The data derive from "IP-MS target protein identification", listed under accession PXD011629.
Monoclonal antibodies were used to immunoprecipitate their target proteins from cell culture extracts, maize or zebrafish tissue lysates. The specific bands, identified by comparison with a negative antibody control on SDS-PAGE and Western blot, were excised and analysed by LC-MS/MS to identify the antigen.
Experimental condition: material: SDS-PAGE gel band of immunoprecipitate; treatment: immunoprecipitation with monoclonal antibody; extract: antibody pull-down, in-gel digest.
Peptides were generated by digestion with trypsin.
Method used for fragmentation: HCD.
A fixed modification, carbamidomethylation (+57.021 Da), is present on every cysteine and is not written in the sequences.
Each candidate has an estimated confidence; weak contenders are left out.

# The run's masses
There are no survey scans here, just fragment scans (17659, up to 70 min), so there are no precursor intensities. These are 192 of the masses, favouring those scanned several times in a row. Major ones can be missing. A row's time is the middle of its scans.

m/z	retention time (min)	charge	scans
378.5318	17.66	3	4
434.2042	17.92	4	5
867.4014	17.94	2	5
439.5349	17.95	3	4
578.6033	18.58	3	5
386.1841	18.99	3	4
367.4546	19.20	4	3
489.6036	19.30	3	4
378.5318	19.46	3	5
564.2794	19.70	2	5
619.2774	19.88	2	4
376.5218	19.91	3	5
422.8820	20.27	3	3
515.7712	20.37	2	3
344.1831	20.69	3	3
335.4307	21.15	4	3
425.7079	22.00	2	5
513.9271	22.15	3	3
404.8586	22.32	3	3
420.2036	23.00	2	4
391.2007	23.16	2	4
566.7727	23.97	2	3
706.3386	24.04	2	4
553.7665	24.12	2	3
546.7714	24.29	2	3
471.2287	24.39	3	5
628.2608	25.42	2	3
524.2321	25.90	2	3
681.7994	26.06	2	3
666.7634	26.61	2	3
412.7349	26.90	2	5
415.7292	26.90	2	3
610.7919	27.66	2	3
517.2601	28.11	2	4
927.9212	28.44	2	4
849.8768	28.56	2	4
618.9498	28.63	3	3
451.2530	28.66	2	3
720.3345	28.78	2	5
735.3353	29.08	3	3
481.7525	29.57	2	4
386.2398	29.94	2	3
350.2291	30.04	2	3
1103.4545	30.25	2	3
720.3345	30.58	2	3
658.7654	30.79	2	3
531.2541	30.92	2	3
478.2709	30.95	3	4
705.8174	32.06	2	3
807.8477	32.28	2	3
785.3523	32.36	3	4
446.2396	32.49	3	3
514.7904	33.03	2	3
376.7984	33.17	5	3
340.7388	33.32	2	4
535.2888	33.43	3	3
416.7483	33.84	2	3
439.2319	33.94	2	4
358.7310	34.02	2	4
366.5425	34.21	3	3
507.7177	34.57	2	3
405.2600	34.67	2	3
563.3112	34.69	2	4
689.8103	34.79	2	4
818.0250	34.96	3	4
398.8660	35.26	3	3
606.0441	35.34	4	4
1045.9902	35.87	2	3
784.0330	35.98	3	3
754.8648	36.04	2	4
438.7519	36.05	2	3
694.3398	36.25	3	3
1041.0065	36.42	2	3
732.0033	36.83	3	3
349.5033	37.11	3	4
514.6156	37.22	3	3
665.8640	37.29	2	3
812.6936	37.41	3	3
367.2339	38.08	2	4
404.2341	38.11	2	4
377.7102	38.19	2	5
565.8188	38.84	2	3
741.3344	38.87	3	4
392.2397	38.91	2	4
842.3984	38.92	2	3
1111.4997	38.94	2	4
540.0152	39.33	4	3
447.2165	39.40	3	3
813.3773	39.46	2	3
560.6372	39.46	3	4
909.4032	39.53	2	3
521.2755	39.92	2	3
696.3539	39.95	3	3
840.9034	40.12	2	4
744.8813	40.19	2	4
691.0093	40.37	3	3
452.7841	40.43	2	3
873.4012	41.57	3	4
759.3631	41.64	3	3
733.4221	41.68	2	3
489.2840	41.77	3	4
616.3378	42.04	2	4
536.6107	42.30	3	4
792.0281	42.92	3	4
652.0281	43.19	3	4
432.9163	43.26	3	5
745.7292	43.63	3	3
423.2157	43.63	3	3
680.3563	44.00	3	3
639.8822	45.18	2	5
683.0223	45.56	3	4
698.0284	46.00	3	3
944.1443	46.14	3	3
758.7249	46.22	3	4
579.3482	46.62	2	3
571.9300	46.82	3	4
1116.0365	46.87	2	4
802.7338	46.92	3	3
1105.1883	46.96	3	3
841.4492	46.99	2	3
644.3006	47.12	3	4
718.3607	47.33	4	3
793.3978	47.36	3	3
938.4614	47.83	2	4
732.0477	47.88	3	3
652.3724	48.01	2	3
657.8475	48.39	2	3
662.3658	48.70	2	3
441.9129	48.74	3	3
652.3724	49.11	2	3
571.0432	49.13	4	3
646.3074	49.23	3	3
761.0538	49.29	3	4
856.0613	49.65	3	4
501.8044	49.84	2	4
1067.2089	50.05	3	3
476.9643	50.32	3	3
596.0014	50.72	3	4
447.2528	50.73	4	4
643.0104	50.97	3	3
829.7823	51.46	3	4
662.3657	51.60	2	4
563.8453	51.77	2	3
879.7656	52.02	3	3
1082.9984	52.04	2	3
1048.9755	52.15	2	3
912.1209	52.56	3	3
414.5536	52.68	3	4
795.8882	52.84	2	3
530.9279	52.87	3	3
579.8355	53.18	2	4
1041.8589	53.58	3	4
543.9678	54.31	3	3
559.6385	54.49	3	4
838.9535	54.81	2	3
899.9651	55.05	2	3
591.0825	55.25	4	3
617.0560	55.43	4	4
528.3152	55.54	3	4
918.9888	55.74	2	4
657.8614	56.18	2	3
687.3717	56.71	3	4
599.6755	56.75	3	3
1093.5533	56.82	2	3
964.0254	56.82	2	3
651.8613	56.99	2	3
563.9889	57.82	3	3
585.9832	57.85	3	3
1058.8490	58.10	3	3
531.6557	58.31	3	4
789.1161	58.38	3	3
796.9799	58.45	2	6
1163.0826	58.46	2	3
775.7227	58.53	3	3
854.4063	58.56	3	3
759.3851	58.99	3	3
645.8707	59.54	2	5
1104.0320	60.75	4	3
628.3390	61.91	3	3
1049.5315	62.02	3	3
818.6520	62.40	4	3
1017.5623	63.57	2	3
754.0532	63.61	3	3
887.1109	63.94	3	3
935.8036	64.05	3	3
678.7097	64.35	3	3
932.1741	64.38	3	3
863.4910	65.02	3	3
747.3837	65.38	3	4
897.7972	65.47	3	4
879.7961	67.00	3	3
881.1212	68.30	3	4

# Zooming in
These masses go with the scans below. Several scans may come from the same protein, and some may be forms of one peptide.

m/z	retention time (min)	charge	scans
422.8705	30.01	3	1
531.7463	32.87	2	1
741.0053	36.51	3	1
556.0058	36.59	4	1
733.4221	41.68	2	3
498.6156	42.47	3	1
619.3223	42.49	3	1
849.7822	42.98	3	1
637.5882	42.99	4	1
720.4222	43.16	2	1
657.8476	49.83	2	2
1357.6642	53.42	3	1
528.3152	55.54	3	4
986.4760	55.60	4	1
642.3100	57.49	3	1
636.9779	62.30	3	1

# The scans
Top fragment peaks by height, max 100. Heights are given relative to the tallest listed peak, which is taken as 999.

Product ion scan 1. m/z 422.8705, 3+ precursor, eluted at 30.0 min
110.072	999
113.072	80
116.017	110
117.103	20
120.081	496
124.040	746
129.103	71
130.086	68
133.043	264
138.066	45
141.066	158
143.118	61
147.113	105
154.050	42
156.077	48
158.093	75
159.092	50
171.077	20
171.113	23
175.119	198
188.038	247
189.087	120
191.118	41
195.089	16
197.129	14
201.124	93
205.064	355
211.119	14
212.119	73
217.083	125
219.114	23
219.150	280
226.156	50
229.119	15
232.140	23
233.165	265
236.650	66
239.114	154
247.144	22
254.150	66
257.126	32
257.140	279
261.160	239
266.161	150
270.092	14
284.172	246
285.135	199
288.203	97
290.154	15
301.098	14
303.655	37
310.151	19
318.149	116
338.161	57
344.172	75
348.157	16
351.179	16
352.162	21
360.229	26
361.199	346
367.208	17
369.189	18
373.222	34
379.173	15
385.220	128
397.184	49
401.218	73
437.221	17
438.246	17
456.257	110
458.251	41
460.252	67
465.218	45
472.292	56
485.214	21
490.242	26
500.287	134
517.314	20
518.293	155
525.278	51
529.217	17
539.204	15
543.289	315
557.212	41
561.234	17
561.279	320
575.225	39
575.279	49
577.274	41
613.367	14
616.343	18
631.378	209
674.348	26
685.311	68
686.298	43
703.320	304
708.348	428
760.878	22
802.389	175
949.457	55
Explained peaks:
110.072 → immonium H
120.081 → immonium F
129.103 → y1-H2O
130.086 → y1-NH3
133.043 → immonium C(cam)
141.066 → b2-CH4SO
147.113 → y1
205.064 → b2
254.150 → b3-CH4SO
266.161 → y2-H2O
284.172 → y2
290.154 → a3
310.151 → int(ATH)
318.149 → b3
352.162 → y6++
360.229 → int(IFV)
367.208 → y3-H2O
385.220 → y3
397.184 → int(SATH)
401.218 → b4-CH4SO
437.221 → a4
438.246 → y4-H2O
456.257 → y4
465.218 → b4
500.287 → b5-CH4SO
525.278 → y5-H2O
543.289 → y5
685.311 → y6-H2O
686.298 → y6-NH3
703.320 → y6
802.389 → y7
949.457 → y8
Candidates, best first: {"GM[+15.9949]IFVCSATHK": 0.99}

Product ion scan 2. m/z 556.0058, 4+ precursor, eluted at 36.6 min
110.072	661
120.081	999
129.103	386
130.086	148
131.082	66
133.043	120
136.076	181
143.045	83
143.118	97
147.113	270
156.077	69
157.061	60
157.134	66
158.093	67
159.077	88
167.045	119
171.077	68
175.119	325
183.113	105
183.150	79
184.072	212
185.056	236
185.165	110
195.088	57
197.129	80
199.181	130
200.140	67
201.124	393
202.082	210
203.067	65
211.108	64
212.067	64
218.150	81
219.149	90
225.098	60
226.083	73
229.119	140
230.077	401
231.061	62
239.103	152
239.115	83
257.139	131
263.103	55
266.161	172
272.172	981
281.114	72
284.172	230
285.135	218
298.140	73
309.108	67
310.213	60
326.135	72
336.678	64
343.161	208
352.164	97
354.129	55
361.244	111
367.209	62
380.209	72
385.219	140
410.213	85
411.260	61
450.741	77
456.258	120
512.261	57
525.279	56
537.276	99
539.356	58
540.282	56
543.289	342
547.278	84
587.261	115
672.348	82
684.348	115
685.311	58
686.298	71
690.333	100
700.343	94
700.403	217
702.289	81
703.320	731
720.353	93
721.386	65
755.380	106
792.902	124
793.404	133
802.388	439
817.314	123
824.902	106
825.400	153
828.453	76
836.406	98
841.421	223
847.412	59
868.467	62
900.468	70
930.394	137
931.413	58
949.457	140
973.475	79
Relative to scan 1, this peptide measures about 954.40 Da heavier. Recurring here: scan 1's y2, y3, y4, y5, y6, y6++, y7 and y8.
Explained peaks:
110.072 → immonium H
120.081 → immonium F
129.103 → y1-H2O
130.086 → y1-NH3
133.043 → immonium C(cam)
147.113 → y1
202.082 → a2
212.067 → b2-H2O
230.077 → b2
266.161 → y2-H2O
284.172 → y2
326.135 → b3-NH3
343.161 → b3
352.164 → y6++
367.209 → y3-H2O
385.219 → y3
456.258 → y4
525.279 → y5-H2O
543.289 → y5
587.261 → int(PERGM[+15.9949])
685.311 → y6-H2O
686.298 → y6-NH3
700.343 → int(PERGM[+15.9949]I)
703.320 → y6
792.902 → y14-CH4SO++
793.404 → y14-CH4SO++ isotope
802.388 → y7
824.902 → y14++
825.400 → y14++ isotope
931.413 → y16-NH3++
949.457 → y8
Candidates, best first: {"NDLDDPERGM[+15.9949]IFVCSATHK": 0.99}

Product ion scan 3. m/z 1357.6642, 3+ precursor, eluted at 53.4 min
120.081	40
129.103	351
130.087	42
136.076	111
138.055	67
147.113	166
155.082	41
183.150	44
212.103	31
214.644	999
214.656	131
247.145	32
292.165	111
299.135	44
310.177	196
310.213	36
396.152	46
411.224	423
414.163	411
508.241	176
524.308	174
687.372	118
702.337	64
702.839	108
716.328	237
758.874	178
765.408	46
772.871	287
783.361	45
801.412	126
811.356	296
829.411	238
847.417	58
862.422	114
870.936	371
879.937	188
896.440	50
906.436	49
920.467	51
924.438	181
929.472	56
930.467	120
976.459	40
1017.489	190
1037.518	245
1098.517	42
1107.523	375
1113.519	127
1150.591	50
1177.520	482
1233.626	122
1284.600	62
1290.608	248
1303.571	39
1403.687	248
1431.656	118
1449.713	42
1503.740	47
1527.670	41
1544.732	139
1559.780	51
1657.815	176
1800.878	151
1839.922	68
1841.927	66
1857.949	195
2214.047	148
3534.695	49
Explained peaks:
120.081 → immonium F
129.103 → y1-H2O
130.087 → y1-NH3
136.076 → immonium Y
147.113 → y1
155.082 → int(PG)
212.103 → int(PGG)
292.165 → b2
299.135 → int(PGGS)
310.177 → y2
396.152 → int(EEH)
411.224 → y3
414.163 → int(PGGSD)
508.241 → b4
524.308 → y4
687.372 → y5
716.328 → b12++
772.871 → b13++
801.412 → y6
829.411 → b14++
847.417 → b7
870.936 → b15-H2O++
879.937 → b15++
920.467 → b16-H2O++
929.472 → b16++
930.467 → y7
976.459 → b8
1017.489 → y8
1098.517 → y21-H2O++
1107.523 → y21++
1113.519 → b9
1177.520 → y9
1290.608 → y10
1403.687 → y11
1431.656 → b12
1544.732 → b13
1559.780 → y13
1657.815 → b14
1800.878 → y16
1839.922 → b16-H2O
1857.949 → b16
2214.047 → y21
Candidates, best first: {"KYSEPLEEHGNFLITVPGGSDGPSGVLICSENYITYK": 0.99}

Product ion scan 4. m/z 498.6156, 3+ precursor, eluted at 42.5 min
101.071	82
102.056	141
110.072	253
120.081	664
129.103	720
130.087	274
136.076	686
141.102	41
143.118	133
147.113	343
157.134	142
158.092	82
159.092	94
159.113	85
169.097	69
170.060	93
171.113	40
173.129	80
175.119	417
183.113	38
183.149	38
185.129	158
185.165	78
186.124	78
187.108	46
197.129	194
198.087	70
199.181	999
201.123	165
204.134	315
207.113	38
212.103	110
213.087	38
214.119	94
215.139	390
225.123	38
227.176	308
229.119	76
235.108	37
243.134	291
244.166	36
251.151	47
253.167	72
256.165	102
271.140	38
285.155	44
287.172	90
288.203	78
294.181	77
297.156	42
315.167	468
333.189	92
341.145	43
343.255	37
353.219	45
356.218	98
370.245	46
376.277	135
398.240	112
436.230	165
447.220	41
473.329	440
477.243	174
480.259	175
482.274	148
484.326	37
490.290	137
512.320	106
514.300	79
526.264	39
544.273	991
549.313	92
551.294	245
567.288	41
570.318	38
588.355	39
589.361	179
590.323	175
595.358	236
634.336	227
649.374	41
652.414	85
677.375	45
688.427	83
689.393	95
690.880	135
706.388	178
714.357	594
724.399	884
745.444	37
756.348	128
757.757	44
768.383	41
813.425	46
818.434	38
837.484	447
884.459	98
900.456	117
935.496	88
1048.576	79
Explained peaks:
102.056 → immonium E
129.103 → y1-H2O
130.087 → y1-NH3
147.113 → y1
186.124 → y2-H2O
187.108 → y2-NH3
199.181 → a2
204.134 → y2
227.176 → b2
315.167 → y3-H2O
341.145 → int(PNT[+27.9949])
356.218 → b3
447.220 → y4
482.274 → int(LRPD)
512.320 → int(ELLR)
526.264 → y5-H2O
544.273 → y5
634.336 → y11++
690.880 → y12++
756.348 → y7
Candidates, best first: {"ILELLRPDPNT[+27.9949]GK": 0.85}

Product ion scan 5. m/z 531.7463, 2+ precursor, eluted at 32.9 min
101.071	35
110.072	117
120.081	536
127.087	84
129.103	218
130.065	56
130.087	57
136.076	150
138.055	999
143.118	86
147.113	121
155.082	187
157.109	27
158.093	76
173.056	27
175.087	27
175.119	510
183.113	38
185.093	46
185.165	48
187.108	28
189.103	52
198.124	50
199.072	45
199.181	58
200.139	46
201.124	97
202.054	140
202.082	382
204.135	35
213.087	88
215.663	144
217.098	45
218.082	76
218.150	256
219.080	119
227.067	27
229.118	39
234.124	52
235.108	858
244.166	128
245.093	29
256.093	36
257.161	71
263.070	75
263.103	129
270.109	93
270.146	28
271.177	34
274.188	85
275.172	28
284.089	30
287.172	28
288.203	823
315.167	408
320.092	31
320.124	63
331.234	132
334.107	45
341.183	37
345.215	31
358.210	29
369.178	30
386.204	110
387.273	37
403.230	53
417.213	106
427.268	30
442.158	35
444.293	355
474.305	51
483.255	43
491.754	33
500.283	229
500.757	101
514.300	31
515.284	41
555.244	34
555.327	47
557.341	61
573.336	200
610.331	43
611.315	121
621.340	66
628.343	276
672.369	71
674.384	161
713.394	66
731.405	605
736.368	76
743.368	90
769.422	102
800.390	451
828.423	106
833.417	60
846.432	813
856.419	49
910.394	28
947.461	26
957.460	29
Explained peaks:
101.071 → immonium Q
120.081 → immonium F
157.109 → y1-H2O
158.093 → y1-NH3
175.119 → y1
235.108 → a2
245.093 → b2-H2O
263.103 → b2
271.177 → y2-NH3
288.203 → y2
320.124 → b3
386.204 → y3-NH3
403.230 → y3
483.255 → y4-NH3
500.283 → y4
610.331 → y5-H2O
611.315 → y5-NH3
628.343 → y5
743.368 → y6
800.390 → y7
947.461 → y8
Candidates, best first: {"N[+0.9840]FGDQPDIR": 0.99}

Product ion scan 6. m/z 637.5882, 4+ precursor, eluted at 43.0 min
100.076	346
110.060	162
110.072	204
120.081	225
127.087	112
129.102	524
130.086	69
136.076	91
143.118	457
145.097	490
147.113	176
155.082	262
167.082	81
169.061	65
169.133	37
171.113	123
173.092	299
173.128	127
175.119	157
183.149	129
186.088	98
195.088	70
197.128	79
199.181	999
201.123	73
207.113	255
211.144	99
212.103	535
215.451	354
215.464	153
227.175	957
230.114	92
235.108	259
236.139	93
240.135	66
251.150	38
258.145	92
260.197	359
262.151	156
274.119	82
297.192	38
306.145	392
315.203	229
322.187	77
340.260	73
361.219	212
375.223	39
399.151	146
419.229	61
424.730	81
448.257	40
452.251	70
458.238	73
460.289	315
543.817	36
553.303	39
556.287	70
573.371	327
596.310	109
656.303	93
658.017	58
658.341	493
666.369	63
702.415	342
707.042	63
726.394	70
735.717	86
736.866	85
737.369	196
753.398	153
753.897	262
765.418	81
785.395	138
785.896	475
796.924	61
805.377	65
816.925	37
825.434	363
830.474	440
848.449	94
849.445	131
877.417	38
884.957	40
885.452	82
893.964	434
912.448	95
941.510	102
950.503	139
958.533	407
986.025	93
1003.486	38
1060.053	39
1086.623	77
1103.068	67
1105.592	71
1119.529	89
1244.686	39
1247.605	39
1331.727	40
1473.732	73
Explained peaks:
110.072 → immonium H
120.081 → immonium F
145.097 → a2
155.082 → b2-H2O
173.092 → b2
175.119 → y1
212.103 → b3-H2O
230.114 → b3
240.135 → int(GIS-H2O)
258.145 → int(GIS)
262.151 → y2
306.145 → int(SFA)
322.187 → int(AIH)
361.219 → y3
419.229 → int(ISFA)
460.289 → y4
543.817 → y9++
573.371 → y5
596.310 → y16+++
666.369 → y12++
702.415 → y6
735.717 → y20+++
796.924 → y14++
816.925 → y15-NH3++
825.434 → y15++
830.474 → y7
884.957 → y16-H2O++
885.452 → y16-NH3++
893.964 → y16++
941.510 → y8-NH3
950.503 → y17++
958.533 → y8
986.025 → y18++
1086.623 → y9
1103.068 → y20++
1244.686 → y11
1331.727 → y12
Candidates, best first: {"ATGISFAIHGNFSGTKQQEIVVSR": 0.99}
Looks chimeric with: IILPPEKELAM[+15.9949]PGEDLK [z=3] - y1 147.113, b2 227.175, y2 260.197, b3 340.260, y3 375.223, y6 658.341, y7 805.377

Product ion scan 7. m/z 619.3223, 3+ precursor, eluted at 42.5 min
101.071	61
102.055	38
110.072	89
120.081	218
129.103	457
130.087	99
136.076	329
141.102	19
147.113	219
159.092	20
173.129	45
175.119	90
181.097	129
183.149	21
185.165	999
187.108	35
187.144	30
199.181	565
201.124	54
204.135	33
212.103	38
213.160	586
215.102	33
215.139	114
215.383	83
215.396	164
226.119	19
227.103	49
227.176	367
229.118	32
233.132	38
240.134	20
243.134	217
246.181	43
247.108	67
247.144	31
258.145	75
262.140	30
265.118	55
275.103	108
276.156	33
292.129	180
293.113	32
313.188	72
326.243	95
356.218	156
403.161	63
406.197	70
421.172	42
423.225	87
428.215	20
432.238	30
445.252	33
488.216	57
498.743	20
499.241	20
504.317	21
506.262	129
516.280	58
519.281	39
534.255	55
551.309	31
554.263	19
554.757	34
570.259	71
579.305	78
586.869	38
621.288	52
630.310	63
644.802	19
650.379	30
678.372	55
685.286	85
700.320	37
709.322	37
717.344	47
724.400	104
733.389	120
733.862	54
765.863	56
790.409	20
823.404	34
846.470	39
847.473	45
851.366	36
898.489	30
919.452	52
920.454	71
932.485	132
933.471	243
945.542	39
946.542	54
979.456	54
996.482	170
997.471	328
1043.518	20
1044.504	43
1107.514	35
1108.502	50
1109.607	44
Explained peaks:
101.071 → immonium Q
102.055 → immonium E
120.081 → immonium F
129.103 → y1-H2O
130.087 → y1-NH3
136.076 → immonium Y
147.113 → y1
185.165 → a2
213.160 → b2
258.145 → y2-H2O
276.156 → y2
313.188 → int(PSK)
326.243 → b3
356.218 → int(ILE)
403.161 → int(EYQ-H2O)
406.197 → y3-NH3
421.172 → int(EYQ)
423.225 → y3
428.215 → int(PSKN[+0.9840])
499.241 → y8++
506.262 → y4-CH4SO
519.281 → int(ILEY)
534.255 → int(LEYQ)
554.263 → y9-H2O++
554.757 → y9-NH3++
570.259 → y4
621.288 → y5-CH4SO
644.802 → y10++
685.286 → y5
700.320 → y11-H2O++
709.322 → y11++
733.862 → y12-CH4SO++
765.863 → y12++
933.471 → y8-CH4SO
979.456 → y8-H2O
997.471 → y8
1107.514 → y9-H2O
1108.502 → y9-NH3
Candidates, best first: {"IVILEYQPSKN[+0.9840]M[+15.9949]FEK": 0.99}

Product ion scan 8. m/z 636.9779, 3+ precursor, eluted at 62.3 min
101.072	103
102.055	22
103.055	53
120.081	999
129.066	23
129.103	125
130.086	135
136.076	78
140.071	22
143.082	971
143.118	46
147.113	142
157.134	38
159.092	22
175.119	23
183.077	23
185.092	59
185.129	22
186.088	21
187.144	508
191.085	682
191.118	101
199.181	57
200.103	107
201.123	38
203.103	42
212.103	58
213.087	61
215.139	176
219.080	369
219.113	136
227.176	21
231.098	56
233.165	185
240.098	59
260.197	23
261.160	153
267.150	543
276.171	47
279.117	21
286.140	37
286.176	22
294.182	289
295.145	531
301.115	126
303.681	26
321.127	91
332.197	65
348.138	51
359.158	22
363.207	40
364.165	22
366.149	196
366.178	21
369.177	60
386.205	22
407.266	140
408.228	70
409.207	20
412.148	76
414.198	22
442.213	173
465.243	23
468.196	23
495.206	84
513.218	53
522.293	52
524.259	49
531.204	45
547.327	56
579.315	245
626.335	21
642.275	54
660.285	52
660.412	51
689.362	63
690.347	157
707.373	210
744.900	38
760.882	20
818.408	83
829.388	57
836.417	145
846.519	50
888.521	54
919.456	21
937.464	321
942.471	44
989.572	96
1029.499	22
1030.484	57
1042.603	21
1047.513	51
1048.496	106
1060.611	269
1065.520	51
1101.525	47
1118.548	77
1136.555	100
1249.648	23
Explained peaks:
101.072 → immonium Q
102.055 → immonium E
120.081 → immonium F
129.103 → y1-H2O
130.086 → y1-NH3
147.113 → y1
157.134 → int(LA-CO)
185.129 → int(LA)
186.088 → int(QG)
191.085 → a2
200.103 → int(AQ)
203.103 → int(TE-CO)
213.087 → int(TE-H2O)
219.080 → b2
231.098 → int(TE)
233.165 → int(FL-CO)
261.160 → int(FL)
267.150 → int(FF-CO)
276.171 → y2-H2O
279.117 → int(MF)
286.140 → int(GDI)
294.182 → y2
295.145 → int(FF)
301.115 → int(QGD)
332.197 → int(FLA)
348.138 → b3-H2O
359.158 → int(QTE)
366.149 → b3
407.266 → y3
408.228 → int(FFL)
414.198 → int(QGDI)
442.213 → int(FFF)
495.206 → b4-H2O
513.218 → b4
522.293 → y4
524.259 → y9-H2O++
579.315 → y5
642.275 → b5-H2O
660.285 → b5
689.362 → y6-H2O
690.347 → y6-NH3
707.373 → y6
818.408 → y7-H2O
836.417 → y7
919.456 → y8-H2O
937.464 → y8
1047.513 → y9-H2O
1048.496 → y9-NH3
1065.520 → y9
1118.548 → y10-H2O
1136.555 → y10
1249.648 → y11
Candidates, best first: {"SMFFFLAQTEQGDIFK": 0.99}
Looks chimeric with: TLATDILMGVLK [z=2] - b2 215.139, y2 260.197, b3 286.176, y5 547.327, y6 660.412, y8 888.521, y9 989.572, y10 1060.611

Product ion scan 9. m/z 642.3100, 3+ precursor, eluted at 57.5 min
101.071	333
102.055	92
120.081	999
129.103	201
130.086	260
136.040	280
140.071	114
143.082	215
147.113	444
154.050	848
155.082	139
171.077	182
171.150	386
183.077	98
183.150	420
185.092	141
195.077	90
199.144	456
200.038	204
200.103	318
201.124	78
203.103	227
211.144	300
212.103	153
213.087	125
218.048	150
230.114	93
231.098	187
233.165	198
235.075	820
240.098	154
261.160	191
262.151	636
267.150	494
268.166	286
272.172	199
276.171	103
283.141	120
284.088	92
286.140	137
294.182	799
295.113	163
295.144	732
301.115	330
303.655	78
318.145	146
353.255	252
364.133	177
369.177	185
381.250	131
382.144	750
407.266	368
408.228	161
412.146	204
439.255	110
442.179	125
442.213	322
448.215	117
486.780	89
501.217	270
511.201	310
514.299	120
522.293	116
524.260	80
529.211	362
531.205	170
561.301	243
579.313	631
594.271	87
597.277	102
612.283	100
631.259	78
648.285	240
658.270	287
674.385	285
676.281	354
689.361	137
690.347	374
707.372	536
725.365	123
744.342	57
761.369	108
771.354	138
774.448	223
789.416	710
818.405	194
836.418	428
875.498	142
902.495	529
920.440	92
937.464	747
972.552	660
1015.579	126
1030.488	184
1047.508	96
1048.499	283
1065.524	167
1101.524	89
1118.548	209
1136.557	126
Against scan 8, the neutral mass is about 16.00 Da heavier. The peaks in common include that scan's y3, y4, y5, y6, y7, y8, y9 and y10. Shifted by that mass: scan 8's b2 to 235.075, b3 to 382.144, b4 to 529.211, b5 to 676.281.
Explained peaks:
101.071 → immonium Q
102.055 → immonium E
120.081 → immonium F
129.103 → y1-H2O
130.086 → y1-NH3
147.113 → y1
171.077 → b2-CH4SO
235.075 → b2
276.171 → y2-H2O
286.140 → int(GDI)
294.182 → y2
301.115 → int(QGD)
318.145 → b3-CH4SO
364.133 → b3-H2O
382.144 → b3
407.266 → y3
408.228 → int(FFL)
442.179 → int(M[+15.9949]FF)
442.213 → int(FFF)
501.217 → a4
511.201 → b4-H2O
522.293 → y4
524.260 → y9-H2O++
529.211 → b4
561.301 → y5-H2O
579.313 → y5
612.283 → b5-CH4SO
648.285 → a5
658.270 → b5-H2O
676.281 → b5
689.361 → y6-H2O
690.347 → y6-NH3
707.372 → y6
725.365 → b6-CH4SO
771.354 → b6-H2O
818.405 → y7-H2O
836.418 → y7
920.440 → y8-NH3
937.464 → y8
1047.508 → y9-H2O
1048.499 → y9-NH3
1065.524 → y9
1118.548 → y10-H2O
1136.557 → y10
Candidates, best first: {"SM[+15.9949]FFFLAQTEQGDIFK": 0.99}
Looks chimeric with: VVLPTFILEPR [z=2] - b2 199.144, y2 272.172, y4 514.299, y6 774.448, y7 875.498, y8 972.552

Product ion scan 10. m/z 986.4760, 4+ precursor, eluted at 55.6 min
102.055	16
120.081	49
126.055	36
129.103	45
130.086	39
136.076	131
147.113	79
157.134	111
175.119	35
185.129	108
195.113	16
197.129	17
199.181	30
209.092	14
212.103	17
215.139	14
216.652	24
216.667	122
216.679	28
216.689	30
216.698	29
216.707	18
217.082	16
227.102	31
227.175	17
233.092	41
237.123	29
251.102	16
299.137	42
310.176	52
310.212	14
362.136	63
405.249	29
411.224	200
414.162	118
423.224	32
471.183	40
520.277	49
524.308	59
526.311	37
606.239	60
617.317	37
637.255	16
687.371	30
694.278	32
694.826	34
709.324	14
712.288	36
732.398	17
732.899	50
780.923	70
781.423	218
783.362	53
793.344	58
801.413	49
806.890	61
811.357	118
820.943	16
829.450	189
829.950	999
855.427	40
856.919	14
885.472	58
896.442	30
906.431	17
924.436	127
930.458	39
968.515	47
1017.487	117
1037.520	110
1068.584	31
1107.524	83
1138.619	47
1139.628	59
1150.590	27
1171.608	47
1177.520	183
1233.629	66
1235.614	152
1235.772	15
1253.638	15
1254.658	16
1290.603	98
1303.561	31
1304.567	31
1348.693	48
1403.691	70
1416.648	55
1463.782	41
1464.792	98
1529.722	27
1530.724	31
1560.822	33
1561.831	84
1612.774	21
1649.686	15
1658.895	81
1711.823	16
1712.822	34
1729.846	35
Relative to scan 3, the neutral mass is about 128.10 Da lighter. Shared peaks include scan 3's y5, y6, y7, y8, y9, y10, y11 and y21++. Shifted by that mass: scan 3's b12 to 1303.561 (b11 here), b13 to 1416.648 (b12 here), b14 to 1529.722 (b13 here), b16 to 1729.846 (b15 here).
Explained peaks:
102.055 → immonium E
120.081 → immonium F
129.103 → y1-H2O
130.086 → y1-NH3
136.076 → immonium Y
147.113 → y1
212.103 → int(PGG)
233.092 → b2-H2O
251.102 → b2
299.137 → int(PGGS)
310.176 → y2
362.136 → b3-H2O
411.224 → y3
414.162 → int(PGGSD)
471.183 → int(PGGSDG)
524.308 → y4
687.371 → y5
801.413 → y6
806.890 → b14-H2O++
856.919 → b15-NH3++
930.458 → y7
1017.487 → y8
1107.524 → y21++
1177.520 → y9
1290.603 → y10
1303.561 → b11
1304.567 → b11 isotope
1403.691 → y11
1416.648 → b12
1529.722 → b13
1530.724 → b13 isotope
1612.774 → y30++
1711.823 → b15-H2O
1712.822 → b15-NH3
1729.846 → b15
Candidates, best first: {"YSEPLEEHGNFLITVPGGSDGPSGVLICSENYITYK": 0.90}

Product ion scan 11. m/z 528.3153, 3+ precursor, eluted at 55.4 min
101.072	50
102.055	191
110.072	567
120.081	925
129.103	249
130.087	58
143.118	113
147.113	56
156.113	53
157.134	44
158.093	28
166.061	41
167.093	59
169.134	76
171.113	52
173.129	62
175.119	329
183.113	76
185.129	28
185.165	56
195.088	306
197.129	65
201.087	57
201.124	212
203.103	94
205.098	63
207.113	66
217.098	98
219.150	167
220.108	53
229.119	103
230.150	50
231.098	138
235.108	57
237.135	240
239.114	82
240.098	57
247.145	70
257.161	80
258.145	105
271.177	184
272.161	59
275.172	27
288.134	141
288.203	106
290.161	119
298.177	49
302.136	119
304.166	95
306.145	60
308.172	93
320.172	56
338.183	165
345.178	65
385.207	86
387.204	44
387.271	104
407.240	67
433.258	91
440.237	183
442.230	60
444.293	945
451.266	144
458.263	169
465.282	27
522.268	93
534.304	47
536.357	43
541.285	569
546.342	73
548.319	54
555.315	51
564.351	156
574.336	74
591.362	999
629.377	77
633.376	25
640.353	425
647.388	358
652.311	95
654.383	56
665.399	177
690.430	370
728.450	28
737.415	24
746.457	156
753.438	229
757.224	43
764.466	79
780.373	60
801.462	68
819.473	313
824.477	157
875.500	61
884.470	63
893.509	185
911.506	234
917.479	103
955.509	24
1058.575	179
Explained peaks:
102.055 → immonium E
110.072 → immonium H
120.081 → immonium F
158.093 → y1-NH3
173.129 → int(TV-CO)
175.119 → y1
183.113 → int(TV-H2O)
201.124 → int(TV)
205.098 → int(FG)
219.150 → int(VF-CO)
229.119 → int(VE)
237.135 → b2
239.114 → int(HT)
247.145 → int(VF)
271.177 → y2-NH3
288.203 → y2
304.166 → int(VFG)
320.172 → b3-H2O
338.183 → b3
387.271 → y3
433.258 → b4-H2O
444.293 → y4
451.266 → b4
465.282 → int(HTLL)
536.357 → a5
546.342 → b5-H2O
564.351 → b5
574.336 → y5-NH3
591.362 → y5
647.388 → b6-H2O
665.399 → b6
690.430 → y6
746.457 → b7-H2O
764.466 → b7
801.462 → y7-H2O
819.473 → y7
875.500 → b8-H2O
893.509 → b8
Candidates, best first: {"VHTLLTVEVFGVIR": 0.99}
Looks chimeric with: TKDLPVTEAVFSALVTGHAR [z=4] - b2 230.150, b3 345.178, y4 440.237, b4 458.263, y5 541.285, b5 555.315, y6 640.353, b6 654.383, y7 753.438, y8 824.477, b8 884.470, y9 911.506, b9 955.509, y10 1058.575

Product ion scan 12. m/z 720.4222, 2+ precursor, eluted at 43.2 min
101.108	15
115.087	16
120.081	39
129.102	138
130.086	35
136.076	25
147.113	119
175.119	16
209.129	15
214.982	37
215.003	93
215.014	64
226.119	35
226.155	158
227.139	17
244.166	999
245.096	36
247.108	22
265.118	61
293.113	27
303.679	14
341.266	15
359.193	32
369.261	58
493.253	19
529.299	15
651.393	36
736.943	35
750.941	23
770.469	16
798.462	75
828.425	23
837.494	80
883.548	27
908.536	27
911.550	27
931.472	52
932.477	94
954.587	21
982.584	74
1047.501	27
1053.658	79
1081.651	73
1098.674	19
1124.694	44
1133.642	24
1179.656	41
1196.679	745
Explained peaks:
101.108 → immonium K
120.081 → immonium F
129.102 → y1-H2O
130.086 → y1-NH3
147.113 → y1
226.155 → y2-H2O
227.139 → y2-NH3
244.166 → y2
341.266 → a3
359.193 → y3
369.261 → b3
529.299 → y5
651.393 → b6
770.469 → a7
798.462 → b7
883.548 → a8
911.550 → b8
954.587 → a9
982.584 → b9
1053.658 → a10
1081.651 → b10
1179.656 → b11-NH3
1196.679 → b11
Candidates, best first: {"RIVPGQFLAVDPK": 0.99}

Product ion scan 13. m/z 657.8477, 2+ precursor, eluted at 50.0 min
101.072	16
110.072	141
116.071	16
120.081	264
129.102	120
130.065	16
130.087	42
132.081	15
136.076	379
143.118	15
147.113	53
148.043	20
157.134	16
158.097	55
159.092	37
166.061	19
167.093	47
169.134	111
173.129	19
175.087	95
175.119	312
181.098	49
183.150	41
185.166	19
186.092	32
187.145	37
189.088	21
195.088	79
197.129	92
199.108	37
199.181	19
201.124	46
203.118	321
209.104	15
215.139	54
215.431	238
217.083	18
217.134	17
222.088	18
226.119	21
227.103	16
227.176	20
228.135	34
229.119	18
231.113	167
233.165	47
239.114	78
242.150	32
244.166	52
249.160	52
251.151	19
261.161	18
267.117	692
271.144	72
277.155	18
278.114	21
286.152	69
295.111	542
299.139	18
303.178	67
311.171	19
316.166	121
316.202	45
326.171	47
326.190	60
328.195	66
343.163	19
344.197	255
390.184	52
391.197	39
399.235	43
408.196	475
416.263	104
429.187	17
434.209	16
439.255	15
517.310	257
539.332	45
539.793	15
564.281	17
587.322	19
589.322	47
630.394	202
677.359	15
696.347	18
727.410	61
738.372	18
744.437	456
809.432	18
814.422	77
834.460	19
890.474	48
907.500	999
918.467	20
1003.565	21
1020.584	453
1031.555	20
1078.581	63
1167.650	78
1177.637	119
Explained peaks:
101.072 → immonium Q
120.081 → immonium F
136.076 → immonium Y
175.119 → y1
187.145 → int(IT-CO)
197.129 → int(IT-H2O)
215.139 → int(IT)
228.135 → int(NI)
231.113 → b2-CH4SO
233.165 → int(FL-CO)
242.150 → int(LQ)
249.160 → int(LY-CO)
261.161 → int(FL)
267.117 → a2
277.155 → int(LY)
278.114 → int(YN)
286.152 → y2-NH3
295.111 → b2
303.178 → y2
344.197 → b3-CH4SO
390.184 → b3-H2O
391.197 → int(LYN)
399.235 → y3-NH3
408.196 → b3
416.263 → y3
517.310 → y4
630.394 → y5
727.410 → y6-NH3
744.437 → y6
890.474 → y7-NH3
907.500 → y7
1003.565 → y8-NH3
1020.584 → y8
1167.650 → y9
Candidates, best first: {"M[+15.9949]FLYNITLQR": 0.50, "M[+15.9949]FLYNLTLQR": 0.50}
I/L variants: identical fragment masses.

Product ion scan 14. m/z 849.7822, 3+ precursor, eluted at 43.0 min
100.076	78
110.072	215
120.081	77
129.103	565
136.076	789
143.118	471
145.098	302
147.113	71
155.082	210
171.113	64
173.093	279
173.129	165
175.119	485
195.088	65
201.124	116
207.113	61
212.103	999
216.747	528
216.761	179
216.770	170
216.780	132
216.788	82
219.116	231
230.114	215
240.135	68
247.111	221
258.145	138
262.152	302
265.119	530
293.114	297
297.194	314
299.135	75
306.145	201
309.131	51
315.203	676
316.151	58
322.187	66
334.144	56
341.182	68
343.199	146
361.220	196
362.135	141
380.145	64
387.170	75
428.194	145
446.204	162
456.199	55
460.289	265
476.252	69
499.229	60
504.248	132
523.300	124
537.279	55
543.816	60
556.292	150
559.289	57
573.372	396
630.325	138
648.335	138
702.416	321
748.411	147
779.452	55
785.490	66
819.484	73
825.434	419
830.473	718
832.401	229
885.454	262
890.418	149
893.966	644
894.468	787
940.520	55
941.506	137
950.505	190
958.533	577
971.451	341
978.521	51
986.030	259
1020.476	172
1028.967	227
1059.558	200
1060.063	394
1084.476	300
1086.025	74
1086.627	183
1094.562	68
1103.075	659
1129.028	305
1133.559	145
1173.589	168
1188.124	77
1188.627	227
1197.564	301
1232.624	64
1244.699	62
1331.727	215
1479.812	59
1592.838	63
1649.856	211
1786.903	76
Same neutral mass as scan 6, at another charge and at about the same time. Shared peaks include that scan's y9++, y11, y12, y15++, y16++, y17++, y18++ and y20++.
Explained peaks:
110.072 → immonium H
120.081 → immonium F
143.118 → int(GI-CO)
145.098 → a2
155.082 → b2-H2O
171.113 → int(GI)
173.093 → b2
173.129 → int(IS-CO)
175.119 → y1
195.088 → int(HG)
201.124 → int(IS)
212.103 → b3-H2O
230.114 → b3
240.135 → int(GIS-H2O)
258.145 → int(GIS)
262.152 → y2
306.145 → int(SFA)
309.131 → int(HGN)
315.203 → a4
322.187 → int(AIH)
343.199 → b4
361.220 → y3
456.199 → int(HGNF)
460.289 → y4
543.816 → y9++
559.289 → b6-H2O
573.372 → y5
630.325 → b7-H2O
648.335 → b7
702.416 → y6
825.434 → y15++
830.473 → y7
885.454 → y16-NH3++
893.966 → y16++
894.468 → y16++ isotope
940.520 → y8-H2O
941.506 → y8-NH3
950.505 → y17++
958.533 → y8
986.030 → y18++
1059.558 → y19++
1060.063 → y19++ isotope
1086.627 → y9
1094.562 → y20-NH3++
1103.075 → y20++
1188.124 → y22++
1244.699 → y11
1331.727 → y12
1592.838 → y14
1649.856 → y15
1786.903 → y16
Candidates, best first: {"ATGISFAIHGNFSGTKQQEIVVSR": 0.99}

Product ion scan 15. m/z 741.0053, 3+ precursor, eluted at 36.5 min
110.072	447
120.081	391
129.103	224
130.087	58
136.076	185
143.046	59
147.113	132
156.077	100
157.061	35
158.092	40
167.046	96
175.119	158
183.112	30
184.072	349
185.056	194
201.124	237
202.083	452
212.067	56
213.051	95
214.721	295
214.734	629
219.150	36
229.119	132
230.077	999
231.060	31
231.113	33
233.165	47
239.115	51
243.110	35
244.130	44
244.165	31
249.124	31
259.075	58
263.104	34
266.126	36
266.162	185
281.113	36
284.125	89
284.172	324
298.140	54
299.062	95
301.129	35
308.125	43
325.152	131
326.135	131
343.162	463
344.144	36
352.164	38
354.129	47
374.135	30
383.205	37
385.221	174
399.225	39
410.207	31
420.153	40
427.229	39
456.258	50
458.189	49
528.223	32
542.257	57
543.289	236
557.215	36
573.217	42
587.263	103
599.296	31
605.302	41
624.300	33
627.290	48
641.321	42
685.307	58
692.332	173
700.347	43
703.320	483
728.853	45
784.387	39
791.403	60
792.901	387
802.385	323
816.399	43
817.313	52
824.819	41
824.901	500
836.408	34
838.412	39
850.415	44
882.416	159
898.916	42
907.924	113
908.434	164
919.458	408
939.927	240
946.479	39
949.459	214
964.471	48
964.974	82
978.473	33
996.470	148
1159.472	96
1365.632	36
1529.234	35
Same neutral mass as scan 2, at another charge and at about the same time. Recurring here: that scan's y3, y4, y5, y6, y6++, y7, y8 and y14++.
Explained peaks:
110.072 → immonium H
120.081 → immonium F
129.103 → y1-H2O
130.087 → y1-NH3
147.113 → y1
201.124 → int(DL-CO)
202.083 → a2
212.067 → b2-H2O
213.051 → b2-NH3
229.119 → int(DL)
230.077 → b2
231.060 → int(DD)
239.115 → int(TH)
266.162 → y2-H2O
284.172 → y2
325.152 → b3-H2O
326.135 → b3-NH3
343.162 → b3
344.144 → int(DLD)
352.164 → y6++
383.205 → int(PER)
385.221 → y3
420.153 → int(CSAT)
456.258 → y4
458.189 → b4
543.289 → y5
573.217 → b5
587.263 → int(PERGM[+15.9949])
685.307 → y6-H2O
700.347 → int(PERGM[+15.9949]I)
703.320 → y6
792.901 → y14-CH4SO++
802.385 → y7
824.901 → y14++
850.415 → y15-CH4SO++
882.416 → y15++
907.924 → y16-CH4SO++
939.927 → y16++
949.459 → y8
964.471 → y17-CH4SO++
964.974 → y17-CH4SO++ isotope
996.470 → y17++
1159.472 → b10
Candidates, best first: {"NDLDDPERGM[+15.9949]IFVCSATHK": 0.99}

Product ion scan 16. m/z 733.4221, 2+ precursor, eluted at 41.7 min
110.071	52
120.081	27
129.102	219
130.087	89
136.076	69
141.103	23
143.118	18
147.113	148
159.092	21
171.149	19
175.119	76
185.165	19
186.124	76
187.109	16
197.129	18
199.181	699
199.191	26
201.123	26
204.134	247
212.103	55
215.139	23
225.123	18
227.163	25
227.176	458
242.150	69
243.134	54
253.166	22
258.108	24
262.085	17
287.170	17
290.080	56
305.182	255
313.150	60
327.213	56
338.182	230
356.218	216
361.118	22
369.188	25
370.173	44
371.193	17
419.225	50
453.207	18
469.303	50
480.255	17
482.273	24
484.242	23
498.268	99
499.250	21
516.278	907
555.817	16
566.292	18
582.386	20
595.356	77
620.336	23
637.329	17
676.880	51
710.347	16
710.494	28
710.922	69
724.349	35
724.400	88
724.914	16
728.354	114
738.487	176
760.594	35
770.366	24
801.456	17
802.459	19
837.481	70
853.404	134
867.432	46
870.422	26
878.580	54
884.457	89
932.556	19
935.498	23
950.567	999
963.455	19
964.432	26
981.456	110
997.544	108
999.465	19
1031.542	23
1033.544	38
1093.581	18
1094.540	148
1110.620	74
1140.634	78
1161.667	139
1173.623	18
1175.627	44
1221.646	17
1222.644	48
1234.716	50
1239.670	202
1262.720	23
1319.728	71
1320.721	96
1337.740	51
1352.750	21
Compared with scan 4, the neutral mass is about 28.00 Da lighter. The peaks in common include scan 4's b2, b3, y1 and y2. Moved by the same mass, divided by the ion's charge: that scan's y4 to 419.225, y5 to 516.278, y7 to 728.354, y11++ to 620.336, y12++ to 676.880.
Explained peaks:
129.102 → y1-H2O
130.087 → y1-NH3
147.113 → y1
186.124 → y2-H2O
187.109 → y2-NH3
199.181 → a2
204.134 → y2
212.103 → int(PN)
215.139 → int(LE-CO)
225.123 → int(LE-H2O)
227.176 → b2
243.134 → int(LE)
287.170 → y3-H2O
305.182 → y3
313.150 → int(PNT)
356.218 → b3
369.188 → int(RPD)
370.173 → int(PNTG)
419.225 → y4
469.303 → b4
482.273 → int(LRPD)
498.268 → y5-H2O
499.250 → y5-NH3
516.278 → y5
555.817 → y10++
582.386 → b5
620.336 → y11++
676.880 → y12++
710.347 → y7-H2O
710.494 → a6
724.914 → parent-NH3++
728.354 → y7
738.487 → b6
867.432 → y8-NH3
884.457 → y8
932.556 → b8-H2O
950.567 → b8
997.544 → y9
1110.620 → y10
1161.667 → b10
1222.644 → y11-NH3
1234.716 → a11
1239.670 → y11
1262.720 → b11
1319.728 → b12
1320.721 → b12 isotope
1352.750 → y12
Candidates, best first: {"ILELLRPDPNTGK": 0.99}

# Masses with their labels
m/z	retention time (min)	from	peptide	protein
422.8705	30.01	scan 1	GM[+15.9949]IFVCSATHK	SF3B3
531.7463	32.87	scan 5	N[+0.9840]FGDQPDIR	SF3B3
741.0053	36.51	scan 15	NDLDDPERGM[+15.9949]IFVCSATHK	SF3B3
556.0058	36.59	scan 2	NDLDDPERGM[+15.9949]IFVCSATHK	SF3B3
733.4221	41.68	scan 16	ILELLRPDPNTGK	SF3B3
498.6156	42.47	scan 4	ILELLRPDPNT[+27.9949]GK	SF3B3
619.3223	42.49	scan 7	IVILEYQPSKN[+0.9840]M[+15.9949]FEK	SF3B3
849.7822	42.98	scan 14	ATGISFAIHGNFSGTKQQEIVVSR	SF3B3
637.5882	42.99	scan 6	ATGISFAIHGNFSGTKQQEIVVSR	SF3B3
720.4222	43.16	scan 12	RIVPGQFLAVDPK	SF3B3
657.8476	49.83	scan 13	M[+15.9949]FLYNITLQR (I or L uncertain)	SF3B3
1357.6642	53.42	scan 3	KYSEPLEEHGNFLITVPGGSDGPSGVLICSENYITYK	SF3B3
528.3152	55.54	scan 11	VHTLLTVEVFGVIR	SF3B3
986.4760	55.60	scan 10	YSEPLEEHGNFLITVPGGSDGPSGVLICSENYITYK	SF3B3
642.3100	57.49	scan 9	SM[+15.9949]FFFLAQTEQGDIFK	SF3B3
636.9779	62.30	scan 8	SMFFFLAQTEQGDIFK	SF3B3

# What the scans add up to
- Scans 1, 2, 3, 4, 5, 6, 7, 8, 9, 10, 11, 12, 13, 14, 15 and 16: 12 peptides of Splicing factor 3B subunit 3 (SF3B3, Q15393, Homo sapiens). These scans cover residues 1-34, 37-63, 87-101, 114-126, 223-268, 276-294 and 297-312 of its 1217 residues.